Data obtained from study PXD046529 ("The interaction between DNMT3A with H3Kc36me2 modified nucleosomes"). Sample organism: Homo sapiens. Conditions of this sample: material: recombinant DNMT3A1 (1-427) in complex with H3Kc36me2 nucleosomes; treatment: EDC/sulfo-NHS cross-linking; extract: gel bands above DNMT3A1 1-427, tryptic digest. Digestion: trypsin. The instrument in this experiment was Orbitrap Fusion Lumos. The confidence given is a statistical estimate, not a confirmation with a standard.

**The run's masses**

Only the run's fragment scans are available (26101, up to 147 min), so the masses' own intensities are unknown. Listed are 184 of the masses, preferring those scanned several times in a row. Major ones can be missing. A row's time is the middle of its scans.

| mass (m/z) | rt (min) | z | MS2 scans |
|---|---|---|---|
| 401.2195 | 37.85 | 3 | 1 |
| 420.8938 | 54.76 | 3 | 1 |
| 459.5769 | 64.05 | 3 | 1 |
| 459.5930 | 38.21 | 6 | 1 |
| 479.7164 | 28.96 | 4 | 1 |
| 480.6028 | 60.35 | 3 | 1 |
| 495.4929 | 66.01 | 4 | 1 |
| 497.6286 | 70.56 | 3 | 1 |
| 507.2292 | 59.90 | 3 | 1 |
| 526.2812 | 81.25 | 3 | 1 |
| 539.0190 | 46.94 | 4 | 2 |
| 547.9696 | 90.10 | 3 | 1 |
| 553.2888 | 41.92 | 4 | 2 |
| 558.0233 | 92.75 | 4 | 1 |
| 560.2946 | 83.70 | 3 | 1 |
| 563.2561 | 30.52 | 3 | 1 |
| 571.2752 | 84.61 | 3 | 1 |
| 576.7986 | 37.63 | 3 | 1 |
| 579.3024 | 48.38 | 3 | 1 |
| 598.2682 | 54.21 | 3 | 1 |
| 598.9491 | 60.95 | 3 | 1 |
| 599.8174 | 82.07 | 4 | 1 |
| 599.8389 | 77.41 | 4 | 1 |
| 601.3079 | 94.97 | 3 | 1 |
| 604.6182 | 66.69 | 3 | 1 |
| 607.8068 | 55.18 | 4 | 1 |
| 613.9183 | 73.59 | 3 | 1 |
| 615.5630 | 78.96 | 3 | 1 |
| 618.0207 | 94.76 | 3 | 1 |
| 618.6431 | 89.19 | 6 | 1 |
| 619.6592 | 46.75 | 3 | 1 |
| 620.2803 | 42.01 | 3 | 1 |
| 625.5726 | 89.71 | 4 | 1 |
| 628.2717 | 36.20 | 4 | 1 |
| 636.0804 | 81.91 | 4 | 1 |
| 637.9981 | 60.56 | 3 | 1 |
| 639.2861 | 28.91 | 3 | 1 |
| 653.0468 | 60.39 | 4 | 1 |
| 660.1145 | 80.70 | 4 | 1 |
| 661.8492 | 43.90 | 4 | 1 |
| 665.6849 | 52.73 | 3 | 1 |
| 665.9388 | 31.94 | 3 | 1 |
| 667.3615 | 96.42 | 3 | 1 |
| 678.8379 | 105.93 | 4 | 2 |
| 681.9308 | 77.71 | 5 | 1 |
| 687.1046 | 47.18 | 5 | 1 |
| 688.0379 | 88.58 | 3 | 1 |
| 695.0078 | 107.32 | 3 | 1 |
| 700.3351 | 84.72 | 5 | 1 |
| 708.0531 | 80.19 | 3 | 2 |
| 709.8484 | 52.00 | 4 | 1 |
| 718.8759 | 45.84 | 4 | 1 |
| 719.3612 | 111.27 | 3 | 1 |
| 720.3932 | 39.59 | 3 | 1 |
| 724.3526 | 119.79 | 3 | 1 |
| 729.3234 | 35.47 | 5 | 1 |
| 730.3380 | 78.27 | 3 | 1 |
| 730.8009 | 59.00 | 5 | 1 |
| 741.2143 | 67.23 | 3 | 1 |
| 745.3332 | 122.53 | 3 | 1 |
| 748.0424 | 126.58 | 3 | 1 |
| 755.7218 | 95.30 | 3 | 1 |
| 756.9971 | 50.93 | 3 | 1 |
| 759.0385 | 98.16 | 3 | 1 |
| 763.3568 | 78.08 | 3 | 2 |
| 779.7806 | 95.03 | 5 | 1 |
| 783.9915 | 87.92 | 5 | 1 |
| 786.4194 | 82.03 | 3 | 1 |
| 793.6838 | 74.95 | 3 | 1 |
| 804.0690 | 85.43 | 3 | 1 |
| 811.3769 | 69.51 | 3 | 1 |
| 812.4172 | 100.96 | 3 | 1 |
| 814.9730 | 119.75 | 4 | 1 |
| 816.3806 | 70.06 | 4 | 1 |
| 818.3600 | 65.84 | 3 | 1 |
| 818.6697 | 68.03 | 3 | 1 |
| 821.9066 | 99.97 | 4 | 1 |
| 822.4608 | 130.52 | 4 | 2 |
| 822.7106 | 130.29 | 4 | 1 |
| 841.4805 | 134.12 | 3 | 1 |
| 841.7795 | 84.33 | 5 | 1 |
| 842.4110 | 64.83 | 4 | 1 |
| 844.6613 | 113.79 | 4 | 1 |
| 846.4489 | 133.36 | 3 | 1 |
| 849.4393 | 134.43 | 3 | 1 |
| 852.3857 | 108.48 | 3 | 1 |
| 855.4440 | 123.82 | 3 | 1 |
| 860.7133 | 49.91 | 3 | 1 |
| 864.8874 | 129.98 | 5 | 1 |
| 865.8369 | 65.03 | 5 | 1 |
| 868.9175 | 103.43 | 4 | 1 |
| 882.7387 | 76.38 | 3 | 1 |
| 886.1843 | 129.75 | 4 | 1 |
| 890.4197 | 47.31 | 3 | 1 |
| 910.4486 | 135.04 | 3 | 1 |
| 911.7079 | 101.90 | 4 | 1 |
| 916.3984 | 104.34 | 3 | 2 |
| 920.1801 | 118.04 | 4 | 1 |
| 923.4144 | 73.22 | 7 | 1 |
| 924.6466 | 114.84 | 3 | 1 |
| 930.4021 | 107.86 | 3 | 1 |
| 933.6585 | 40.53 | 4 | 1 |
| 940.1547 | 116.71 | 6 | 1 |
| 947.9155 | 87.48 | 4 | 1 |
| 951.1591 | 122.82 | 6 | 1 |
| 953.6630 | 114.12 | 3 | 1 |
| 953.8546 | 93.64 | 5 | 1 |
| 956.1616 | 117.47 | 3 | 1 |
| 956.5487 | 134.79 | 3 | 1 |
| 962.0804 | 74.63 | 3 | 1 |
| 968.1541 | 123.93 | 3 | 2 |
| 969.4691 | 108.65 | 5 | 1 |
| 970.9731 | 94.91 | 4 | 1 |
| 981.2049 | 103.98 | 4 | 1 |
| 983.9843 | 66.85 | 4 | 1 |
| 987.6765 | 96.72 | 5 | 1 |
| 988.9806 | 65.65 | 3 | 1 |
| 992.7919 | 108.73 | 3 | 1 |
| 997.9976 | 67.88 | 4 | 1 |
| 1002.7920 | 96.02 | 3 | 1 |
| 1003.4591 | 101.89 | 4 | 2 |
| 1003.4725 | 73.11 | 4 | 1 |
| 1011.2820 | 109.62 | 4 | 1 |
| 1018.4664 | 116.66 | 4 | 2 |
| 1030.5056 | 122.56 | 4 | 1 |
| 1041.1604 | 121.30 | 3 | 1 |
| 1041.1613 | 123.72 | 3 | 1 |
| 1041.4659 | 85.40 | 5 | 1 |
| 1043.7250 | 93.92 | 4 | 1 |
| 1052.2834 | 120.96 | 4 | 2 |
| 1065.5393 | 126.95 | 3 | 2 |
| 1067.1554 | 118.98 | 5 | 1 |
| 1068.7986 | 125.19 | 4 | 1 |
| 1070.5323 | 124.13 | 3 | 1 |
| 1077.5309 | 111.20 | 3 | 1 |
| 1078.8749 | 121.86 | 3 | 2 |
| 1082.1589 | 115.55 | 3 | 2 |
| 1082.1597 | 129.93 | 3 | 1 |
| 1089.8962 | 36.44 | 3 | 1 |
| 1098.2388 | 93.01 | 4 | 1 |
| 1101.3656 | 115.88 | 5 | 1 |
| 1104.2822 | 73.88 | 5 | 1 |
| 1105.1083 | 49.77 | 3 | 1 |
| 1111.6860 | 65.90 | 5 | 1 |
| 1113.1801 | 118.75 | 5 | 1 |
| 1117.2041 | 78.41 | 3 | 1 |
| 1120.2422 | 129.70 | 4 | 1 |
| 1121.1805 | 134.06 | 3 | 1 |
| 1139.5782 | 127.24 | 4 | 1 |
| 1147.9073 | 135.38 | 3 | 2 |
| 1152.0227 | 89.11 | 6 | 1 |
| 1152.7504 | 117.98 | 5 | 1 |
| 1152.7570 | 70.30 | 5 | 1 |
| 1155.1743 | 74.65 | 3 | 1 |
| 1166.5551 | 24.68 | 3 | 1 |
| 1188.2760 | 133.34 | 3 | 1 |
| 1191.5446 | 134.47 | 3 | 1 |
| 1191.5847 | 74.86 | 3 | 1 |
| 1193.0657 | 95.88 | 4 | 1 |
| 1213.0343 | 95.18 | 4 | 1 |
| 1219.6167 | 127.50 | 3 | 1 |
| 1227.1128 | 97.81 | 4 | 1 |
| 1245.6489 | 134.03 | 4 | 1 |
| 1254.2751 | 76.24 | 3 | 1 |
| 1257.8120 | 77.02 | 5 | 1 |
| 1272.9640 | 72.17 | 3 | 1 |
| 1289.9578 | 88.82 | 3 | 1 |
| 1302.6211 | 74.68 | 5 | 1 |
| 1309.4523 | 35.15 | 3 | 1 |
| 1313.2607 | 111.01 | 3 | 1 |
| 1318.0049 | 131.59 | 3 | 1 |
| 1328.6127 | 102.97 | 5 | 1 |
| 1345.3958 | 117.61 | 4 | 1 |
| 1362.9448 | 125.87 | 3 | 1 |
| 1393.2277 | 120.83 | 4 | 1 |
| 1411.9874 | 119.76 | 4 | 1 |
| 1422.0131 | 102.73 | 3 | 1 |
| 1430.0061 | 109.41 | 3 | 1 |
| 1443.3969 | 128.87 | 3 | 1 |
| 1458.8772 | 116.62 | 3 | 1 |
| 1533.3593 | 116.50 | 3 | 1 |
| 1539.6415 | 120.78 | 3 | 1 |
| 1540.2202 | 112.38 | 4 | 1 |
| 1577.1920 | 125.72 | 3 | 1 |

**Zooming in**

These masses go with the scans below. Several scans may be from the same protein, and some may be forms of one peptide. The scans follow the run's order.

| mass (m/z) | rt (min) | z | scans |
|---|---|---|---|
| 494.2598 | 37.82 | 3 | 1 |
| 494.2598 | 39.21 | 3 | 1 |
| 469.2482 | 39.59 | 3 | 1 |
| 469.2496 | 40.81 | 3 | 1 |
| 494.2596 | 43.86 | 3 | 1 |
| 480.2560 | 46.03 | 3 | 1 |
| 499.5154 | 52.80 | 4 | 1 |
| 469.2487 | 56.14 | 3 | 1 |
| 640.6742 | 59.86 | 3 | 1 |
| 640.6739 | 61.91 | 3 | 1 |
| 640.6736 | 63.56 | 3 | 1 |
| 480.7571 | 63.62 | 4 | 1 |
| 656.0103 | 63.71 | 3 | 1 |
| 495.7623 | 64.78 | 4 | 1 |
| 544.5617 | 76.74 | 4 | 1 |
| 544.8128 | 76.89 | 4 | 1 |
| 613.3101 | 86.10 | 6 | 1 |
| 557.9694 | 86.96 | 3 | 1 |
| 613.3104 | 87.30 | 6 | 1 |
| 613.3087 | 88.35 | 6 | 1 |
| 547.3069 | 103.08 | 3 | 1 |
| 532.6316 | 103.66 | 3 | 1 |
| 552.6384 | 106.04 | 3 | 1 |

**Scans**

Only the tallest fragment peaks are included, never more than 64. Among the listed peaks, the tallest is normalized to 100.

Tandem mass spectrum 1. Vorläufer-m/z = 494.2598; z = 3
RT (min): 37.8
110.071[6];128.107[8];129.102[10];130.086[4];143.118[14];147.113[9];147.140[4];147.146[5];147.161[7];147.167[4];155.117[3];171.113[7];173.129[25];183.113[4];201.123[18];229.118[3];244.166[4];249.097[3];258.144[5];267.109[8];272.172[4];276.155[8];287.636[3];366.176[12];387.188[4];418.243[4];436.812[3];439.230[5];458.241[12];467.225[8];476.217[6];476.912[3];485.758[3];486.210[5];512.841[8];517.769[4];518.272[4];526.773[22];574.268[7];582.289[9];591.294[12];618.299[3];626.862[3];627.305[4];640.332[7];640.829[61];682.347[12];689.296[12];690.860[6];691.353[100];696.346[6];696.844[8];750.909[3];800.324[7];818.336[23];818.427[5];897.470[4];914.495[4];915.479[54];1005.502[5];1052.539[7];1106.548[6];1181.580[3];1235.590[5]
Top hit: VTVEHPDK[Carbamidomethyl]LEEK
ID confidence: about even, 55%
Alternative assignments: VTVEHPD[Carbamidomethyl]KLEEK (less likely, 20%); another sequence or form (less likely, 25%)
Protein: Maltose/maltodextrin-binding periplasmic protein (malE, P0AEX9, Escherichia coli), if the peptide is right
Peak labels for the leading candidate: imm(H) (110.071), y1-H2O (129.102), y1-NH3 (130.086), y1 (147.113), a2 (173.129), b2-H2O (183.113), b2 (201.123), int(VE) (229.118), int(EH-H2O) (249.097), y2-H2O (258.144), int(EH) (267.109), y2 (276.155), int(VEH) (366.176), y3-H2O (387.188), y7^2 (458.241), int(TVEH) (467.225), y8-H2O^2 (517.769), y8-H2O^2+i (518.272), y8^2 (526.773), y9-H2O^2 (582.289), y9^2 (591.294), int(PDK[Carbamidomethyl]LE) (640.332), y10^2 (640.829), y11-H2O^2 (682.347), y11^2 (691.353), y6 (818.427), y7-H2O (897.470), y7 (915.479), y8 (1052.539), y9 (1181.580)

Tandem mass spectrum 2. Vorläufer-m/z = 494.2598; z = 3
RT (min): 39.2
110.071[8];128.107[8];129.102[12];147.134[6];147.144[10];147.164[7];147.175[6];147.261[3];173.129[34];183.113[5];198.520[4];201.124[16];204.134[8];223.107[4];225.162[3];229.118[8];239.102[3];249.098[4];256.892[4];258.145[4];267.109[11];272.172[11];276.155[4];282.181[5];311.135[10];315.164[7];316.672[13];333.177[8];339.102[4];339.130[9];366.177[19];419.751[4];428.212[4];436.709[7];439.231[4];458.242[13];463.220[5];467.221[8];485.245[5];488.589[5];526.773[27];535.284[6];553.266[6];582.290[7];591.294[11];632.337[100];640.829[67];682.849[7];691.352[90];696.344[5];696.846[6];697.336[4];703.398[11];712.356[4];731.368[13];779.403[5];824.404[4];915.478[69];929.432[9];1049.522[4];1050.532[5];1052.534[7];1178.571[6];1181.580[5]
Top hit: VTVEHPDK[Carbamidomethyl]LEEK
ID confidence: about even, 40%
Alternative assignments: VTVEHPDKLE[Carbamidomethyl]EK (less likely, 15%); VTVEHPDKLEE[Carbamidomethyl]K (less likely, 10%); VTVEHPDKLEEK[Carbamidomethyl] (less likely, 5%); another sequence or form (less likely, 30%)
Protein: Maltose/maltodextrin-binding periplasmic protein (malE, P0AEX9, Escherichia coli), if the peptide is right
Peak labels for the leading candidate: imm(H) (110.071), y1-H2O (129.102), a2 (173.129), b2-H2O (183.113), b2 (201.124), int(VE) (229.118), int(EH-H2O) (249.098), y2-H2O (258.145), int(EH) (267.109), y2 (276.155), b3-H2O (282.181), int(VEH) (366.177), y7^2 (458.242), int(TVEH) (467.221), precursor-NH3^3 (488.589), y8^2 (526.773), y9-H2O^2 (582.290), y9^2 (591.294), y10^2 (640.829), y11^2 (691.352), y5 (703.398), y7 (915.478), y8 (1052.534), y9 (1181.580)

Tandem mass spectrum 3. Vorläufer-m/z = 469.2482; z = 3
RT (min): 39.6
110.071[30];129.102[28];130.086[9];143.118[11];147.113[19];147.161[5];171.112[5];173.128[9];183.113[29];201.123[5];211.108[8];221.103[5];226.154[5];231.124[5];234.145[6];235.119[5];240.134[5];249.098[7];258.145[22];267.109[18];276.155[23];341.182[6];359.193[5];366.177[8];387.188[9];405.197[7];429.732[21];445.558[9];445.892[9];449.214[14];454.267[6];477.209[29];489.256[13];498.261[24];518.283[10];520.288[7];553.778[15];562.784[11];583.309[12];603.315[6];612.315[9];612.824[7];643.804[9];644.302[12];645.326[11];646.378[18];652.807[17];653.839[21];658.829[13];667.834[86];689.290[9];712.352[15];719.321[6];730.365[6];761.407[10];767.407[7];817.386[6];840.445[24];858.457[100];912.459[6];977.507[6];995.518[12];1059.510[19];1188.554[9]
Top hit: VTVE[Dehydrated]HPDKLEEK
ID confidence: more likely than not, 80%
Alternative assignments: VT[Dehydrated]VEHPDKLEEK (less likely, 10%); another sequence or form (less likely, 10%)
Protein: Maltose/maltodextrin-binding periplasmic protein (malE, P0AEX9, Escherichia coli)
Peak labels for the leading candidate: imm(H) (110.071), y1-H2O (129.102), y1-NH3 (130.086), y1 (147.113), a2 (173.128), b2-H2O (183.113), b2 (201.123), int(VE[Dehydrated]) (211.108), int(E[Dehydrated]H-CO) (221.103), int(HP) (235.119), int(E[Dehydrated]H) (249.098), y2-H2O (258.145), y2 (276.155), int(PDK) (341.182), y3-H2O (387.188), y3 (405.197), y7^2 (429.732), int(TVE[Dehydrated]H) (449.214), int(PDKL) (454.267), y8-H2O^2 (489.256), y8^2 (498.261), y4 (518.283), y9^2 (553.778), int(PDKLE) (583.309), y10^2 (603.315), y5 (646.378), y11^2 (653.839), int(PDKLEE) (712.352), y6 (761.407), y7-H2O (840.445), y7 (858.457), y8-H2O (977.507), y8 (995.518)

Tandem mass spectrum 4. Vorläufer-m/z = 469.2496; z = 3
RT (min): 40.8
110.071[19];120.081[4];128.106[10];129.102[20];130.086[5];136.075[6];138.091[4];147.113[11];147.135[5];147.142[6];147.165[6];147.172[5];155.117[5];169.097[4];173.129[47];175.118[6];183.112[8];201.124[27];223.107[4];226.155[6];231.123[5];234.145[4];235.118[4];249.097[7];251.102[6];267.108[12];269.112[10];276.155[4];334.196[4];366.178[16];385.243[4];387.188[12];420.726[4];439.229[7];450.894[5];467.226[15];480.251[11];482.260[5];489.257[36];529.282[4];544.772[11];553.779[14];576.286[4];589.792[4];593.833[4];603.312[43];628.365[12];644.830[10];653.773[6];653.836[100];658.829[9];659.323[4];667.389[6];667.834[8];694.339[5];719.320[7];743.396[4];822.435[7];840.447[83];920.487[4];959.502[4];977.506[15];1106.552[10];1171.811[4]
Top hit: VTVEHPDKLE[Dehydrated]EK
ID confidence: more likely than not, 65%
Alternative assignments: VTVEHPDKLEE[Dehydrated]K (less likely, 20%); another sequence or form (less likely, 15%)
Protein: Maltose/maltodextrin-binding periplasmic protein (malE, P0AEX9, Escherichia coli)
Peak labels for the leading candidate: imm(H) (110.071), y1-H2O (129.102), y1-NH3 (130.086), y1 (147.113), a2 (173.129), b2-H2O (183.112), b2 (201.124), int(HP) (235.118), int(EH-H2O) (249.097), int(EH) (267.108), y2 (276.155), int(VEH) (366.178), y3 (387.188), y7^2 (420.726), int(TVEH) (467.226), y8-H2O^2 (480.251), y4-H2O (482.260), y8^2 (489.257), y9-H2O^2 (544.772), y9^2 (553.779), y10^2 (603.312), y5 (628.365), y11-H2O^2 (644.830), y11^2 (653.836), int(PDKLE[Dehydrated]E) (694.339), y6 (743.396), y7-H2O (822.435), y7 (840.447), y8-H2O (959.502), y8 (977.506), y9 (1106.552)

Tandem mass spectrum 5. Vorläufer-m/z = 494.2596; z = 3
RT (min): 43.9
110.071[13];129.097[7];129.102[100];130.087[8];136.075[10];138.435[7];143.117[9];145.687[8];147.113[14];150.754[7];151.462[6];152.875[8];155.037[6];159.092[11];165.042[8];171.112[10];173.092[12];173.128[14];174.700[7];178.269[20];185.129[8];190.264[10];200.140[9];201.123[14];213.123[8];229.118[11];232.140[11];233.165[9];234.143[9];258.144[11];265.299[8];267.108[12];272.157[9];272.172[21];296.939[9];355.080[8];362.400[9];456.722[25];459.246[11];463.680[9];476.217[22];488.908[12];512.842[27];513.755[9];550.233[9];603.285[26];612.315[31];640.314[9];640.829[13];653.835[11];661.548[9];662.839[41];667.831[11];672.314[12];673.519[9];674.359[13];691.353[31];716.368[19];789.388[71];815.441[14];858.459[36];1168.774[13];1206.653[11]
Top hit: VTVEH[Carbamidomethyl]PDKLEEK
ID confidence: less likely, 20%
Alternative assignments: VTVE[Carbamidomethyl]HPDKLEEK (less likely, 20%); another sequence or form (about even, 60%)
Protein: Maltose/maltodextrin-binding periplasmic protein (malE, P0AEX9, Escherichia coli), if the peptide is right
Peak labels for the leading candidate: imm(H) (110.071), y1-H2O (129.102), y1-NH3 (130.087), y1 (147.113), a2 (173.128), b2 (201.123), y2-H2O (258.144), y10^2 (640.829), b11^2 (667.831), y11^2 (691.353), y7 (858.459)

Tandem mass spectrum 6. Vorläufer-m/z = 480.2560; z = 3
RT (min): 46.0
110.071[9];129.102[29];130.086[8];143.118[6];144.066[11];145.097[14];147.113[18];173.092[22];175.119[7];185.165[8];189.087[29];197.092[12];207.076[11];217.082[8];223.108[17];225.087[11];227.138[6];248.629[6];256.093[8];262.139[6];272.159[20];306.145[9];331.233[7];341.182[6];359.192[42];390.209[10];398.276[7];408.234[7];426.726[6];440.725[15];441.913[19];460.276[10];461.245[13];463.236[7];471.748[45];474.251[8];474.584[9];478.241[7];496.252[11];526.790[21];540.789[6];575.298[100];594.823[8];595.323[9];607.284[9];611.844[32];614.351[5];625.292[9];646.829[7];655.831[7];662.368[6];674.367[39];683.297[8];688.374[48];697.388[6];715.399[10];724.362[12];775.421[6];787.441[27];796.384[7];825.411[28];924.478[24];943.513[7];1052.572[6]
Top hit: DTGIKVTVEHPDK
ID confidence: almost certain, 99%
Alternative assignments: nothing close
Protein: Maltose/maltodextrin-binding periplasmic protein (malE, P0AEX9, Escherichia coli)
Peak labels: imm(H) (110.071), y1-H2O (129.102), y1-NH3 (130.086), y1 (147.113), a2 (189.087), b2 (217.082), y4^2 (248.629), b3-H2O (256.093), y2 (262.139), int(TGI) (272.159), y3-H2O (341.182), y3 (359.192), int(GIKV) (398.276), y11^3 (408.234), y12^3 (441.913), precursor-H2O^3 (474.251), precursor-NH3^3 (474.584), y4-H2O (478.241), y4 (496.252), y9^2 (526.790), b10^2 (540.789), y5-H2O (607.284), y11^2 (611.844), b6 (614.351), y5 (625.292), b12^2 (646.829), y12^2 (662.368), b7-H2O (697.388), b7 (715.399), y6 (724.362), y7 (825.411), y8 (924.478), b9 (943.513), y9 (1052.572)

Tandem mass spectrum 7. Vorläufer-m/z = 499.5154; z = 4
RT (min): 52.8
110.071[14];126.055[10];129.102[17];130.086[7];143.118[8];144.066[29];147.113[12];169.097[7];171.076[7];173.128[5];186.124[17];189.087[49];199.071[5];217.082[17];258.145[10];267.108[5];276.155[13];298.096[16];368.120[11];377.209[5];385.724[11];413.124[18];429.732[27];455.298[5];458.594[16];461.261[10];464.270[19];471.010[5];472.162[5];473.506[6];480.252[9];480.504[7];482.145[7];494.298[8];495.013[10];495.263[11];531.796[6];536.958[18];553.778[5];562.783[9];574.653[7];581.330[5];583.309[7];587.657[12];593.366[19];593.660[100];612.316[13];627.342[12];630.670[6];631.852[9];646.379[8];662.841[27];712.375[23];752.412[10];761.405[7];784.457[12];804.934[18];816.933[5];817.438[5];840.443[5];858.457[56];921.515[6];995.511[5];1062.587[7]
Against scan 6, this peptide measures about 556.29 Da heavier. The peaks in common include that scan's b2 and y1. Moved by the same mass, divided by the ion's charge: that scan's y9^2 to 804.934 (y13^2 here), y11^3 to 593.660 (y15^3 here), y12^3 to 627.342 (y16^3 here).
Top hit: DTGIK[Carbamidomethyl]VTVEHPDKLEEK
ID confidence: highly likely, 90%
Alternative assignments: nothing close
Protein: Maltose/maltodextrin-binding periplasmic protein (malE, P0AEX9, Escherichia coli)
Peak labels: imm(H) (110.071), y1-H2O (129.102), y1-NH3 (130.086), y1 (147.113), a2 (189.087), b2-H2O (199.071), b2 (217.082), y2-H2O (258.145), int(EH) (267.108), y2 (276.155), y7^2 (429.732), int(GIK[Carbamidomethyl]V) (455.298), precursor-H2O^4 (495.013), precursor-NH3^4 (495.263), y13^3 (536.958), y9-H2O^2 (553.778), y9^2 (562.783), y14^3 (574.653), int(PDKLE) (583.309), y15^3 (593.660), y10^2 (612.316), y16^3 (627.342), y5 (646.379), y11^2 (662.841), y12^2 (712.375), y6 (761.405), y13^2 (804.934), y7-H2O (840.443), y7 (858.457), y8 (995.511)

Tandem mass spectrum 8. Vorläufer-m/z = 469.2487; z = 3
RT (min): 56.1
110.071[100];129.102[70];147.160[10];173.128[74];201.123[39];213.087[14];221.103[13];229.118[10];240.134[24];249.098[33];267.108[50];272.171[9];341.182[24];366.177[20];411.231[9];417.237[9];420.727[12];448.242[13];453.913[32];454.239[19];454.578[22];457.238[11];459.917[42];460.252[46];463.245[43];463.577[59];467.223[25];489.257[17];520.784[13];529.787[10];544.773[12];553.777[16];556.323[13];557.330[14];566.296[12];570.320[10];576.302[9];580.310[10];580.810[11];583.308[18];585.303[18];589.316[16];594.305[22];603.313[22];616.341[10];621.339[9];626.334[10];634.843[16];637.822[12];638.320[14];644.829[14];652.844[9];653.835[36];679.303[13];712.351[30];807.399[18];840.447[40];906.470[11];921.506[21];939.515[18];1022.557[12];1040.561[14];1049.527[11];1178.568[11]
Top hit: unidentified

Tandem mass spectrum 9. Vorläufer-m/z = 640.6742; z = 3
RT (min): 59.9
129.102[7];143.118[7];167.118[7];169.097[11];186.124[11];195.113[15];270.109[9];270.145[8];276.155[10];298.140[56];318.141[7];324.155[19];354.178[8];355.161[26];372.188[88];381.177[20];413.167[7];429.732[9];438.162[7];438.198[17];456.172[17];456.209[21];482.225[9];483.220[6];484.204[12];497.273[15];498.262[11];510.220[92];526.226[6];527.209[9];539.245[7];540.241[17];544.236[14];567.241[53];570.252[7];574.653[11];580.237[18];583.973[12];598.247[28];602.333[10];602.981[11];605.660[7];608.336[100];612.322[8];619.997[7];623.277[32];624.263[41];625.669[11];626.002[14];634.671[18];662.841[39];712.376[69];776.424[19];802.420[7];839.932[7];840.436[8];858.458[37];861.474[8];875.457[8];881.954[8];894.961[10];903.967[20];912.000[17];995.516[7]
Compared with scan 7, the neutral mass is about 75.03 Da lighter. Recurring here: scan 7's y2, y7, y7^2, y8, y10^2, y11^2 and y12^2.
Top hit: D[Dehydrated]TGIKVTVEHPDKLEEK
ID confidence: more likely than not, 80%
Alternative assignments: DT[Dehydrated]GIKVTVEHPDKLEEK (less likely, 10%)
Protein: Maltose/maltodextrin-binding periplasmic protein (malE, P0AEX9, Escherichia coli)
Peak labels for the leading candidate: y1-H2O (129.102), y2 (276.155), y7^2 (429.732), b5 (497.273), y8^2 (498.262), y15^3 (574.653), y16^3 (608.336), y10^2 (612.322), precursor-H2O^3 (634.671), y11^2 (662.841), y12^2 (712.376), y13^2 (776.424), y7 (858.458), y15^2 (861.474), y16^2 (912.000), y8 (995.516)

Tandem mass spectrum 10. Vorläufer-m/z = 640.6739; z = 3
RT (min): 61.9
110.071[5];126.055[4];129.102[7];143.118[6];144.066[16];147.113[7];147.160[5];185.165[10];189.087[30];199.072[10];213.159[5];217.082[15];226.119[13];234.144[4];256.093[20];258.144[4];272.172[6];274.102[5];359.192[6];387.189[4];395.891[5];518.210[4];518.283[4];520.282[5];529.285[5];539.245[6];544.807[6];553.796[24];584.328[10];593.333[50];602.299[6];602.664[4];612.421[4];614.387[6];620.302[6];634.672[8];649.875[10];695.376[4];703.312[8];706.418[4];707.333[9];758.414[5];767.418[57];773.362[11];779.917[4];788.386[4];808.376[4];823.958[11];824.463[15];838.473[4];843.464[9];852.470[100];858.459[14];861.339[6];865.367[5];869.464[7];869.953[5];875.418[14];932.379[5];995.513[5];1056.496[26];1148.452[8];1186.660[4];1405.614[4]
Top hit: DTGIKVTVE[Dehydrated]HPDKLEEK
ID confidence: less likely, 35%
Alternative assignments: DTGIKVT[Dehydrated]VEHPDKLEEK (less likely, 25%); another sequence or form (about even, 40%)
Protein: Maltose/maltodextrin-binding periplasmic protein (malE, P0AEX9, Escherichia coli), if the peptide is right
Peak labels for the leading candidate: imm(H) (110.071), y1-H2O (129.102), y1 (147.113), a2 (189.087), b2-H2O (199.072), b2 (217.082), b3-H2O (256.093), b5^2 (258.144), b3 (274.102), a4 (359.192), b4 (387.189), y4 (518.283), precursor-H2O^3 (634.672), b14^2 (758.414), y13^2 (767.418), y14^2 (823.958), y14^2+i (824.463), y15-H2O^2 (843.464), y15^2 (852.470), y7 (858.459), y8 (995.513)

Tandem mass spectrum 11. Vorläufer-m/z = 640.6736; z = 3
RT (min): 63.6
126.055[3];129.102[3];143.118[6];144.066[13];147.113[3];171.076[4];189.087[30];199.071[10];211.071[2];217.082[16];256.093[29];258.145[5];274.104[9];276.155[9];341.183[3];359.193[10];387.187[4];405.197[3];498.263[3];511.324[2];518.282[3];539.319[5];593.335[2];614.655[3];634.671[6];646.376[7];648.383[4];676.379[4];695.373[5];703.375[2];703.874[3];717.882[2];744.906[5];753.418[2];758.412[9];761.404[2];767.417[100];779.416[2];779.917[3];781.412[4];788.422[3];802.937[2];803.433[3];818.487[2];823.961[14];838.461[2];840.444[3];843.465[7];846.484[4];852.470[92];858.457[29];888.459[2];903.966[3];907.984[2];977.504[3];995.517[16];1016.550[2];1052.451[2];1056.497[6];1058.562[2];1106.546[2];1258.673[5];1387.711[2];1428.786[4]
Compared with scan 7, the neutral mass is about 75.03 Da lighter. The peaks in common include that scan's b2, y1, y2, y5, y6, y7 and y8. Moved by the same mass, divided by the ion's charge: scan 7's y13^2 to 767.417.
Top hit: DTGIKVTVE[Dehydrated]HPDKLEEK
ID confidence: about even, 55%
Alternative assignments: DTGIKVT[Dehydrated]VEHPDKLEEK (less likely, 25%); another sequence or form (less likely, 20%)
Protein: Maltose/maltodextrin-binding periplasmic protein (malE, P0AEX9, Escherichia coli), if the peptide is right
Peak labels for the leading candidate: y1-H2O (129.102), y1 (147.113), a2 (189.087), b2-H2O (199.071), b2 (217.082), b3-H2O (256.093), b5^2 (258.145), b3 (274.104), y2 (276.155), int(PDK) (341.183), a4 (359.193), b4 (387.187), y3 (405.197), y8^2 (498.263), y4 (518.282), precursor-H2O^3 (634.671), y5 (646.376), y12^2 (703.375), y12^2+i (703.874), b14^2 (758.412), y6 (761.404), y13^2 (767.417), y14^2 (823.961), y7-H2O (840.444), y15-H2O^2 (843.465), y15^2 (852.470), y7 (858.457), y8-H2O (977.504), y8 (995.517), y9 (1106.546), y12-H2O (1387.711)

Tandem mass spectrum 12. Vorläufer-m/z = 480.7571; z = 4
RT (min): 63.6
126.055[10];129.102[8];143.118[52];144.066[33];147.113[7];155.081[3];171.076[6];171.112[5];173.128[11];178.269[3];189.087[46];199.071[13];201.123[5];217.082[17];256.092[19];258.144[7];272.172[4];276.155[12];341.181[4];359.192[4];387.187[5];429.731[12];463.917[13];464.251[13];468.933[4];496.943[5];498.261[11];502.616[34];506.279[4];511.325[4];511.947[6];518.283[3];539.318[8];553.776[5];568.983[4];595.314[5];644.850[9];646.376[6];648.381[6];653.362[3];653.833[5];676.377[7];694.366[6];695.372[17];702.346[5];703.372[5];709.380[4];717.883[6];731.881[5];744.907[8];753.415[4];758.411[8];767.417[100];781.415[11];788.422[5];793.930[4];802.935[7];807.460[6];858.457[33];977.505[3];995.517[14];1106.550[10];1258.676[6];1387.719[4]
Compared with scan 7, this peptide measures about 75.03 Da lighter. The peaks in common include scan 7's b2, y1, y2, y5, y7, y7^2 and y8. Moved by the same mass, divided by the ion's charge: scan 7's y13^2 to 767.417, y13^3 to 511.947.
Top hit: DTGIKVTVE[Dehydrated]HPDKLEEK
ID confidence: highly likely, 85%
Alternative assignments: another sequence or form (less likely, 15%)
Protein: Maltose/maltodextrin-binding periplasmic protein (malE, P0AEX9, Escherichia coli)
Peak labels: y1-H2O (129.102), int(GI-CO) (143.118), y1 (147.113), int(GI) (171.112), int(VT-CO) (173.128), a2 (189.087), b2-H2O (199.071), int(VT) (201.123), b2 (217.082), b3-H2O (256.092), b5^2 (258.144), y2 (276.155), int(PDK) (341.181), a4 (359.192), b4 (387.187), y7^2 (429.731), y8^2 (498.261), y13^3 (511.947), y4 (518.283), y9^2 (553.776), y5 (646.376), y11^2 (653.833), y12-H2O^2 (694.366), y12^2 (703.372), b14^2 (758.411), y13^2 (767.417), y7 (858.457), y8-H2O (977.505), y8 (995.517), y9 (1106.550), y12-H2O (1387.719)

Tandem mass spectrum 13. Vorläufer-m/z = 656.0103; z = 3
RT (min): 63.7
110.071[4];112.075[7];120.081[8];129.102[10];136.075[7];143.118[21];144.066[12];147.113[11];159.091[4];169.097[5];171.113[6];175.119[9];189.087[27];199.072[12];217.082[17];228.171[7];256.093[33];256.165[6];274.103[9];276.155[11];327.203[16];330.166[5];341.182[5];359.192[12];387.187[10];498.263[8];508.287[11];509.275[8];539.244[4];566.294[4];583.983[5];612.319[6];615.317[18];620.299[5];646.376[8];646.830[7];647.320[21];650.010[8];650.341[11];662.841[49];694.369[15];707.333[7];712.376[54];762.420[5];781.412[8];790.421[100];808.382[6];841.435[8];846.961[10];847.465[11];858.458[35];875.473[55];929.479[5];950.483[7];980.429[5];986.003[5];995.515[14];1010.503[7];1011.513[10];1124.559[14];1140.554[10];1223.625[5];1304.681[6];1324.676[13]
Against scan 7, this peptide measures about 29.02 Da lighter. Shared peaks include scan 7's y1, y2, y5, y7, y8, y10^2, y11^2 and y12^2. Moved by the same mass, divided by the ion's charge: that scan's y13^2 to 790.421, y15^3 to 583.983.
Top hit: DTGIK[Formyl]VTVEHPDKLEEK
ID confidence: highly likely, 90%
Alternative assignments: nothing close
Protein: Maltose/maltodextrin-binding periplasmic protein (malE, P0AEX9, Escherichia coli)
Peak labels: imm(H) (110.071), y1-H2O (129.102), int(GI-CO) (143.118), y1 (147.113), int(GI) (171.113), a2 (189.087), b2-H2O (199.072), b2 (217.082), int(K[Formyl]V-CO) (228.171), b3-H2O (256.093), int(K[Formyl]V) (256.165), b3 (274.103), y2 (276.155), int(GIK[Formyl]) (327.203), int(TVE) (330.166), int(PDK) (341.182), a4 (359.192), b4 (387.187), y8^2 (498.263), y15^3 (583.983), y10^2 (612.319), y5 (646.376), precursor-H2O^3 (650.010), precursor-H2O^3+i (650.341), y11^2 (662.841), y12^2 (712.376), b14^2 (781.412), y13^2 (790.421), y7-NH3 (841.435), y14^2 (846.961), y14^2+i (847.465), y7 (858.458), y15^2 (875.473), y8 (995.515), y9 (1124.559), y10 (1223.625), y11 (1324.676)

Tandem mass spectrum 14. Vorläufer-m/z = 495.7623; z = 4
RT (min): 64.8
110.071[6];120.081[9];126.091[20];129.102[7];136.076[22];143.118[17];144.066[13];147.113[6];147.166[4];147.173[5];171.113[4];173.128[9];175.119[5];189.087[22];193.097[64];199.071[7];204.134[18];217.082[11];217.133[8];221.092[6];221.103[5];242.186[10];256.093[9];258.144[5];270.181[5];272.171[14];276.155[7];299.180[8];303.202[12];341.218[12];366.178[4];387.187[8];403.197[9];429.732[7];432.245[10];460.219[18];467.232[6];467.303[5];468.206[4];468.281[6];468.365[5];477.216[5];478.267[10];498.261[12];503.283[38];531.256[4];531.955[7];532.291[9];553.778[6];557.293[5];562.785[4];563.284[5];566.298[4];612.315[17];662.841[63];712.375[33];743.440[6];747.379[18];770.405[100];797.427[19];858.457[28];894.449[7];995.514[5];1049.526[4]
Compared with scan 7, this peptide measures about 15.01 Da lighter. Recurring here: that scan's y2, y7, y7^2, y8, y9^2, y10^2, y11^2 and y12^2. Moved by the same mass, divided by the ion's charge: that scan's y13^2 to 797.427, y13^3 to 531.955.
Top hit: DTGIK[Acetyl]VTVEHPDKLEEK
ID confidence: highly likely, 90%
Alternative assignments: nothing close
Protein: Maltose/maltodextrin-binding periplasmic protein (malE, P0AEX9, Escherichia coli)
Peak labels: imm(H) (110.071), imm(K(ac)-NH3) (126.091), y1-H2O (129.102), imm(K(ac)) (143.118), y1 (147.113), a2 (189.087), b2-H2O (199.071), b2 (217.082), b3-H2O (256.093), y2-H2O (258.144), y2 (276.155), int(GIK[Acetyl]) (341.218), int(VEH) (366.178), b4 (387.187), y7^2 (429.732), y8^2 (498.261), y13^3 (531.955), y13^3+i (532.291), y9-H2O^2 (553.778), b5 (557.293), y9^2 (562.785), y9^2+i (563.284), y10^2 (612.315), y11^2 (662.841), y12^2 (712.375), y13^2 (797.427), y7 (858.457), y8 (995.514)

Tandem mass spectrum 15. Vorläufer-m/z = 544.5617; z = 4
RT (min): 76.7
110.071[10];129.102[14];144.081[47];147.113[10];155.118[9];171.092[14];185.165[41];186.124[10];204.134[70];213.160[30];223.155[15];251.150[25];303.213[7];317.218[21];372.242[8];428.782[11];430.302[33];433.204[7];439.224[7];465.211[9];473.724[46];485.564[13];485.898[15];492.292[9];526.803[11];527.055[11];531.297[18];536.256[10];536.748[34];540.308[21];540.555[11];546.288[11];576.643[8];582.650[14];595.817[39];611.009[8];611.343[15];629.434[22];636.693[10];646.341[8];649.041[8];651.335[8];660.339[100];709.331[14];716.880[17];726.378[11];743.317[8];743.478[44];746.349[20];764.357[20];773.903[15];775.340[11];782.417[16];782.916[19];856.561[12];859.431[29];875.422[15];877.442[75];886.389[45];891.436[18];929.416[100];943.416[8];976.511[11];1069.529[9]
Top hit: HLQLAIRNDEELNK[Acetyl]LLGR with an M+1 precursor
ID confidence: less likely, 25%
Alternative assignments: another sequence or form (more likely than not, 75%)
Protein: Histone H2A type 1-B/E (H2AC4, P04908) (or a close relative), if the peptide is right
Peak labels: imm(H) (110.071), a2 (223.155), b2 (251.150), b4 (492.292), b9^2 (531.297), b10^2 (595.817), b11-H2O^2 (651.335), b11^2 (660.339), b12^2 (716.880), b13^2 (773.903)

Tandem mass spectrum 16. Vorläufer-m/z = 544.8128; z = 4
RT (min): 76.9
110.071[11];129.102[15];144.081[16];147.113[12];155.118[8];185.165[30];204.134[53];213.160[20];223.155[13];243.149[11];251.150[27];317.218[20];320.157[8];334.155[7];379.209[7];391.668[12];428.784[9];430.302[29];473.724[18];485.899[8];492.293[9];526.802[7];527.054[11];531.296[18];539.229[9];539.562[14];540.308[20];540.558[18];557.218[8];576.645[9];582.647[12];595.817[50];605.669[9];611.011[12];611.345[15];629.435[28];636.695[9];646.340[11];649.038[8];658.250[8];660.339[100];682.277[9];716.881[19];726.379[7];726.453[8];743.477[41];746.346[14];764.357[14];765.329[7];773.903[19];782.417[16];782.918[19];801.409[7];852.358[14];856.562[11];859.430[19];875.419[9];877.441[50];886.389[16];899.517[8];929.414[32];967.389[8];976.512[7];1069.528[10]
Top hit: HLQLAIRNDEELNK[Acetyl]LLGR with an M+2 precursor
ID confidence: about even, 50%
Alternative assignments: another sequence or form (about even, 50%)
Protein: Histone H2A type 1-B/E (H2AC4, P04908) (or a close relative), if the peptide is right
Peak labels: imm(H) (110.071), a2 (223.155), b2 (251.150), b3 (379.209), b4 (492.293), b9^2 (531.296), b10^2 (595.817), b11^2 (660.339), b12^2 (716.881), b13^2 (773.903)

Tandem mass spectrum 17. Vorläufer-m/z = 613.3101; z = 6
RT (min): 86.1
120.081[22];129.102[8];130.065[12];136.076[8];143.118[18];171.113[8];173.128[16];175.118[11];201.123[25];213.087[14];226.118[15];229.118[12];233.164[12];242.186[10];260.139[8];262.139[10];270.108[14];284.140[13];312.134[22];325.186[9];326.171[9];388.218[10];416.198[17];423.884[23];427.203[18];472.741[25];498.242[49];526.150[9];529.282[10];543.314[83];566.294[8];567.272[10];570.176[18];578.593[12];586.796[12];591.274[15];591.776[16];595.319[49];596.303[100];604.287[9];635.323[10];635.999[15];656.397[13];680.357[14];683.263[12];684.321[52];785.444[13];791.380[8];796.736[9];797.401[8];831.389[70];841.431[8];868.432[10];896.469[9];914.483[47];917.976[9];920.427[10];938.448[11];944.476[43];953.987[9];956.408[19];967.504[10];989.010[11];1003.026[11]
Top hit: unassigned

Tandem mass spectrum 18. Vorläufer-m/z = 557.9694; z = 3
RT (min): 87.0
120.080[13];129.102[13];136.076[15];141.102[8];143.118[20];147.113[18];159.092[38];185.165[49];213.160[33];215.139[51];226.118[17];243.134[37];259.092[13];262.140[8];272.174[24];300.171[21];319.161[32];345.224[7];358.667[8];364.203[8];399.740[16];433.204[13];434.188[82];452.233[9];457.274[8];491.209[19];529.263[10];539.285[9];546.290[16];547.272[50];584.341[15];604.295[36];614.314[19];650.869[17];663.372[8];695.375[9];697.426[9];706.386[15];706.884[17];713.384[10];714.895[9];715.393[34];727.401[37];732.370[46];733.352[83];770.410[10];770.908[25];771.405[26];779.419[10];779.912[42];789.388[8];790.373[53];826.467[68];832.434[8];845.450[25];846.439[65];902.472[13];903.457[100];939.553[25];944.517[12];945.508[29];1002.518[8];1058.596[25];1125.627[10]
Top hit: IEEGK[Carboxymethyl]LVIWINGDK
ID confidence: more likely than not, 65%
Alternative assignments: another sequence or form (less likely, 35%)
Protein: Maltose/maltodextrin-binding periplasmic protein (malE, P0AEX9, Escherichia coli), if the peptide is right
Peak labels: y1-H2O (129.102), y1 (147.113), imm(W) (159.092), a2 (215.139), b2 (243.134), y2 (262.140), y3 (319.161), y4 (433.204), y5-NH3 (529.263), y5 (546.290), y11^2 (650.869), y12-H2O^2 (706.386), y12-NH3^2 (706.884), y12^2 (715.393), y6 (732.370), y13-H2O^2 (770.908), y13-NH3^2 (771.405), y13^2 (779.912), y7 (845.450), y8 (944.517)

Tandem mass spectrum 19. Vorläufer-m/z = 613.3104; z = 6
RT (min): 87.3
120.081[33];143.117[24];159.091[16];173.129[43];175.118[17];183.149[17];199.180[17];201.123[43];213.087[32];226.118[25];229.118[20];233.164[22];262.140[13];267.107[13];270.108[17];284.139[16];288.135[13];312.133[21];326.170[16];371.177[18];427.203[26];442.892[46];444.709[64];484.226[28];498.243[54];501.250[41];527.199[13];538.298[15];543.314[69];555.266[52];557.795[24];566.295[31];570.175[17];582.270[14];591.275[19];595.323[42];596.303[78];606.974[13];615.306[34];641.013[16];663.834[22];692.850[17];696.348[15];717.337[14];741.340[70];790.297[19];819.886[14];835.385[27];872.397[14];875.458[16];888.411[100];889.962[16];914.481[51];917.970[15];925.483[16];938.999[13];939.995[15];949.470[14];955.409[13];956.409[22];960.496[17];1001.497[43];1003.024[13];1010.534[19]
Top hit: VTVEHPDKLEEKFPQVAATGDGPDIIFWAH[Carbamidomethyl]DR
ID confidence: less likely, 20%
Alternative assignments: VTVEHPDKLEEKFPQVAATGDGPDIIFWAHD[Carbamidomethyl]R (less likely, 20%); another sequence or form (about even, 60%)
Protein: Maltose/maltodextrin-binding periplasmic protein (malE, P0AEX9, Escherichia coli), if the peptide is right
Peak labels for the leading candidate: imm(F) (120.081), imm(W) (159.091), a2 (173.129), y1 (175.118), b2 (201.123), int(PD) (213.087), int(PQ) (226.118), int(VE) (229.118), int(EH) (267.107), int(DGP) (270.108), int(PDI) (326.170), y5^2 (371.177), y10^3 (442.892), y6^2 (444.709), y3 (484.226), y7^2 (501.250), a5 (538.298), y4 (555.266), y8^2 (557.795), b5 (566.295), y9^2 (615.306), y10^2 (663.834), y5 (741.340), y14-H2O^2 (819.886), y6 (888.411), b16^2 (938.999), y17^2 (949.470), y7 (1001.497)

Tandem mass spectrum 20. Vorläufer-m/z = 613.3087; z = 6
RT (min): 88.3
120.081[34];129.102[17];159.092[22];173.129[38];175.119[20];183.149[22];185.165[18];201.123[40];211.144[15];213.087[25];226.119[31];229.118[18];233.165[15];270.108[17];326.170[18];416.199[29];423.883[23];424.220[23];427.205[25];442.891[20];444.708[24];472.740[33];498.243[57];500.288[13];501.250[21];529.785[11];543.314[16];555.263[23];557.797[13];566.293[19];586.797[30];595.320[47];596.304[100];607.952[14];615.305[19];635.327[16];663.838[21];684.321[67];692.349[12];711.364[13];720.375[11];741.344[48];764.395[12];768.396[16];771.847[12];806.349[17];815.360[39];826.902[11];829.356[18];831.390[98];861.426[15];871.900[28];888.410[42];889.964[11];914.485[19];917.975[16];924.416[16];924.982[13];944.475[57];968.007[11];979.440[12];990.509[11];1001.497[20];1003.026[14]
Top hit: unknown

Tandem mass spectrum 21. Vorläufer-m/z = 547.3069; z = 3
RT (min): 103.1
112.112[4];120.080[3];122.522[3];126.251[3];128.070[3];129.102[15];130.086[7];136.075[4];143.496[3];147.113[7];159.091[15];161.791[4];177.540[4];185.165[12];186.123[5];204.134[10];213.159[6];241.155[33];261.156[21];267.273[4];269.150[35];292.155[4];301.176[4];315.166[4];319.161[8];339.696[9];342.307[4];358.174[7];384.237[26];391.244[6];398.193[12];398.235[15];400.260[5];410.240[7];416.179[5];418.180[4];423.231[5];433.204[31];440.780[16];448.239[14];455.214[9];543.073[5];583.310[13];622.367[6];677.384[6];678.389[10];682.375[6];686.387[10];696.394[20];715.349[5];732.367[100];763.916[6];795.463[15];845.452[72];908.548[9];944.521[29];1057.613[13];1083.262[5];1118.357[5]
Top hit: [Delta:H(2)C(2)]-IEEGKLVIWINGDK
ID confidence: more likely than not, 70%
Alternative assignments: another sequence or form (less likely, 30%)
Protein: Maltose/maltodextrin-binding periplasmic protein (malE, P0AEX9, Escherichia coli), if the peptide is right
Peak labels: a1 (112.112), y1-H2O (129.102), y1-NH3 (130.086), y1 (147.113), imm(W) (159.091), int(LV-CO) (185.165), int(GK) (186.123), int(LV) (213.159), a2 (241.155), b2 (269.150), b5^2 (292.155), int(EGK) (315.166), y3 (319.161), b6-H2O^2 (339.696), y6-NH3^2 (358.174), b3 (398.193), b7^2 (398.235), y4-NH3 (416.179), y7^2 (423.231), y4 (433.204), b4 (455.214), b5 (583.310), y12-H2O^2 (677.384), b6-H2O (678.389), y12^2 (686.387), b6 (696.394), y6-NH3 (715.349), y6 (732.367), b7 (795.463), y7 (845.452), b8 (908.548), y8 (944.521), y9 (1057.613)

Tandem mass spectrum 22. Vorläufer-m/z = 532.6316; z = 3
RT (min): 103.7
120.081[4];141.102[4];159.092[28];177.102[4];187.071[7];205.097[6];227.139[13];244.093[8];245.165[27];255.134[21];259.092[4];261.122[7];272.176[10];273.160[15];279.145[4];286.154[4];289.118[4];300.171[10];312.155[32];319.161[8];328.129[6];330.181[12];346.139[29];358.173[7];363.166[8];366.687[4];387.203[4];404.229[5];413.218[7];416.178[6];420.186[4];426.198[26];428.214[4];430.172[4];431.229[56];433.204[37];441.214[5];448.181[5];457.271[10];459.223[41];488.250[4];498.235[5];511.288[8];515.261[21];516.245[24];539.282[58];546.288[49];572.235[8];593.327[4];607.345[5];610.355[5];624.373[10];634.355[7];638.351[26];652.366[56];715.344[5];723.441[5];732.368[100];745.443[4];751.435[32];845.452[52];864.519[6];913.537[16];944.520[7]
Top hit: IEE[Dehydrated]GKLVIWINGDK
ID confidence: about even, 40%
Alternative assignments: IE[Dehydrated]EGKLVIWINGDK (about even, 40%); another sequence or form (less likely, 20%)
Protein: Maltose/maltodextrin-binding periplasmic protein (malE, P0AEX9, Escherichia coli), if the peptide is right
Peak labels for the leading candidate: imm(W) (159.092), int(IW-CO) (272.176), int(IW) (300.171), y3 (319.161), y6-NH3^2 (358.173), y6^2 (366.687), y4-NH3 (416.178), int(EE[Dehydrated]GK) (426.198), y4 (433.204), a5 (511.288), b5 (539.282), y5 (546.288), a6 (624.373), b6-H2O (634.355), b6 (652.366), y6-NH3 (715.344), a7 (723.441), y6 (732.368), b7 (751.435), y7 (845.452), b8 (864.519), y8 (944.520)

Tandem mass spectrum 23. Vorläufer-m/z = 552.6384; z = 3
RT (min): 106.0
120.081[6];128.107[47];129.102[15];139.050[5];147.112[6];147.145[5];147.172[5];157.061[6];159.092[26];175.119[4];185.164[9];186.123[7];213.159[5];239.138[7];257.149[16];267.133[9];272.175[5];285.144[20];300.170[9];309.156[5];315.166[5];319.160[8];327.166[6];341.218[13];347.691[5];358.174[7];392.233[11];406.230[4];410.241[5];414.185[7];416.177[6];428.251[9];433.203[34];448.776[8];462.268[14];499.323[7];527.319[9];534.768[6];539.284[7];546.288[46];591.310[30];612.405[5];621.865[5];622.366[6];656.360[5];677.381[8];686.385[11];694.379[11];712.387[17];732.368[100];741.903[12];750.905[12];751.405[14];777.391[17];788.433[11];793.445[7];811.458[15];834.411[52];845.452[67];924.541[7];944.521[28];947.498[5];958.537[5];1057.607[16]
Top hit: [Acetyl]-IEEGKLVIWINGDK
ID confidence: more likely than not, 75%
Alternative assignments: another sequence or form (less likely, 25%)
Protein: Maltose/maltodextrin-binding periplasmic protein (malE, P0AEX9, Escherichia coli), if the peptide is right
Peak labels: a1 (128.107), y1-H2O (129.102), y1 (147.112), imm(W) (159.092), int(LV-CO) (185.164), int(GK) (186.123), int(LV) (213.159), a2 (257.149), b2-H2O (267.133), int(IW-CO) (272.175), b2 (285.144), int(IW) (300.170), int(EGK) (315.166), y3 (319.160), b6-H2O^2 (347.691), y6-NH3^2 (358.174), b7^2 (406.230), b3 (414.185), y4-NH3 (416.177), int(EGKL) (428.251), y4 (433.203), y5 (546.288), y11^2 (621.865), y11^2+i (622.366), y12-H2O^2 (677.381), y12^2 (686.385), b6-H2O (694.379), b6 (712.387), y6 (732.368), y13-H2O^2 (741.903), y13^2 (750.905), y13^2+i (751.405), b7-H2O (793.445), b7 (811.458), y7 (845.452), b8 (924.541), y8 (944.521), y9 (1057.607)

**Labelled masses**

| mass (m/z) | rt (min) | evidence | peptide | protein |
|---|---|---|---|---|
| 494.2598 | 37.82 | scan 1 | VTVEHPDK[Carbamidomethyl]LEEK (uncertain) | malE, if the peptide is right |
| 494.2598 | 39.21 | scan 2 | VTVEHPDK[Carbamidomethyl]LEEK (only a guess) | malE, if the peptide is right |
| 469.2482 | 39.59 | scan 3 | VTVE[Dehydrated]HPDKLEEK (site uncertain) | malE |
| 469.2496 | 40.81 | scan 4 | VTVEHPDKLE[Dehydrated]EK (site uncertain) | malE |
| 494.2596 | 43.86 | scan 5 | VTVEH[Carbamidomethyl]PDKLEEK (only a guess) | malE, if the peptide is right |
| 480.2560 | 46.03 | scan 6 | DTGIKVTVEHPDK | malE |
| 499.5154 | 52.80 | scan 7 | DTGIK[Carbamidomethyl]VTVEHPDKLEEK | malE |
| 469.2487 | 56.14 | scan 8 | unknown | - |
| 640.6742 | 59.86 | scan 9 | D[Dehydrated]TGIKVTVEHPDKLEEK (site uncertain) | malE |
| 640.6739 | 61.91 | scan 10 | DTGIKVTVE[Dehydrated]HPDKLEEK (only a guess) | malE, if the peptide is right |
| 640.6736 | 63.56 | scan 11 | DTGIKVTVE[Dehydrated]HPDKLEEK (uncertain) | malE, if the peptide is right |
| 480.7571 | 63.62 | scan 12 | DTGIKVTVE[Dehydrated]HPDKLEEK | malE |
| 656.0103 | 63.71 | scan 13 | DTGIK[Formyl]VTVEHPDKLEEK | malE |
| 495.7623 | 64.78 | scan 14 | DTGIK[Acetyl]VTVEHPDKLEEK | malE |
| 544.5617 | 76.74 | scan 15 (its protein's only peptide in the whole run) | HLQLAIRNDEELNK[Acetyl]LLGR with an M+1 precursor (only a guess) | H2AC4 (or a close relative), if the peptide is right (rests on one peptide) |
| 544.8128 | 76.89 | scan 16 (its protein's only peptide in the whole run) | HLQLAIRNDEELNK[Acetyl]LLGR with an M+2 precursor (uncertain) | H2AC4 (or a close relative), if the peptide is right (rests on one peptide) |
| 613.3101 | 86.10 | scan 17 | unknown | - |
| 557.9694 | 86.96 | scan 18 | IEEGK[Carboxymethyl]LVIWINGDK (uncertain) | malE, if the peptide is right |
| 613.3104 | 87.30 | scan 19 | VTVEHPDKLEEKFPQVAATGDGPDIIFWAH[Carbamidomethyl]DR (only a guess) | malE, if the peptide is right |
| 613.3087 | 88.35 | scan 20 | unknown | - |
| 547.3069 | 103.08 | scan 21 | [Delta:H(2)C(2)]-IEEGKLVIWINGDK (uncertain) | malE, if the peptide is right |
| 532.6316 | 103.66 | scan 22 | IEE[Dehydrated]GKLVIWINGDK (only a guess) | malE, if the peptide is right |
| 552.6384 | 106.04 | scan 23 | [Acetyl]-IEEGKLVIWINGDK (uncertain) | malE, if the peptide is right |

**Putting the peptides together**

- Scans 3, 4, 6, 7, 9, 12, 13 and 14: 3 peptides of Maltose/maltodextrin-binding periplasmic protein (malE, P0AEX9, Escherichia coli). These scans cover residues 56-72 of its 396 residues. Scans 1, 2, 5, 10, 11, 18, 19, 21, 22 and 23 may belong here too.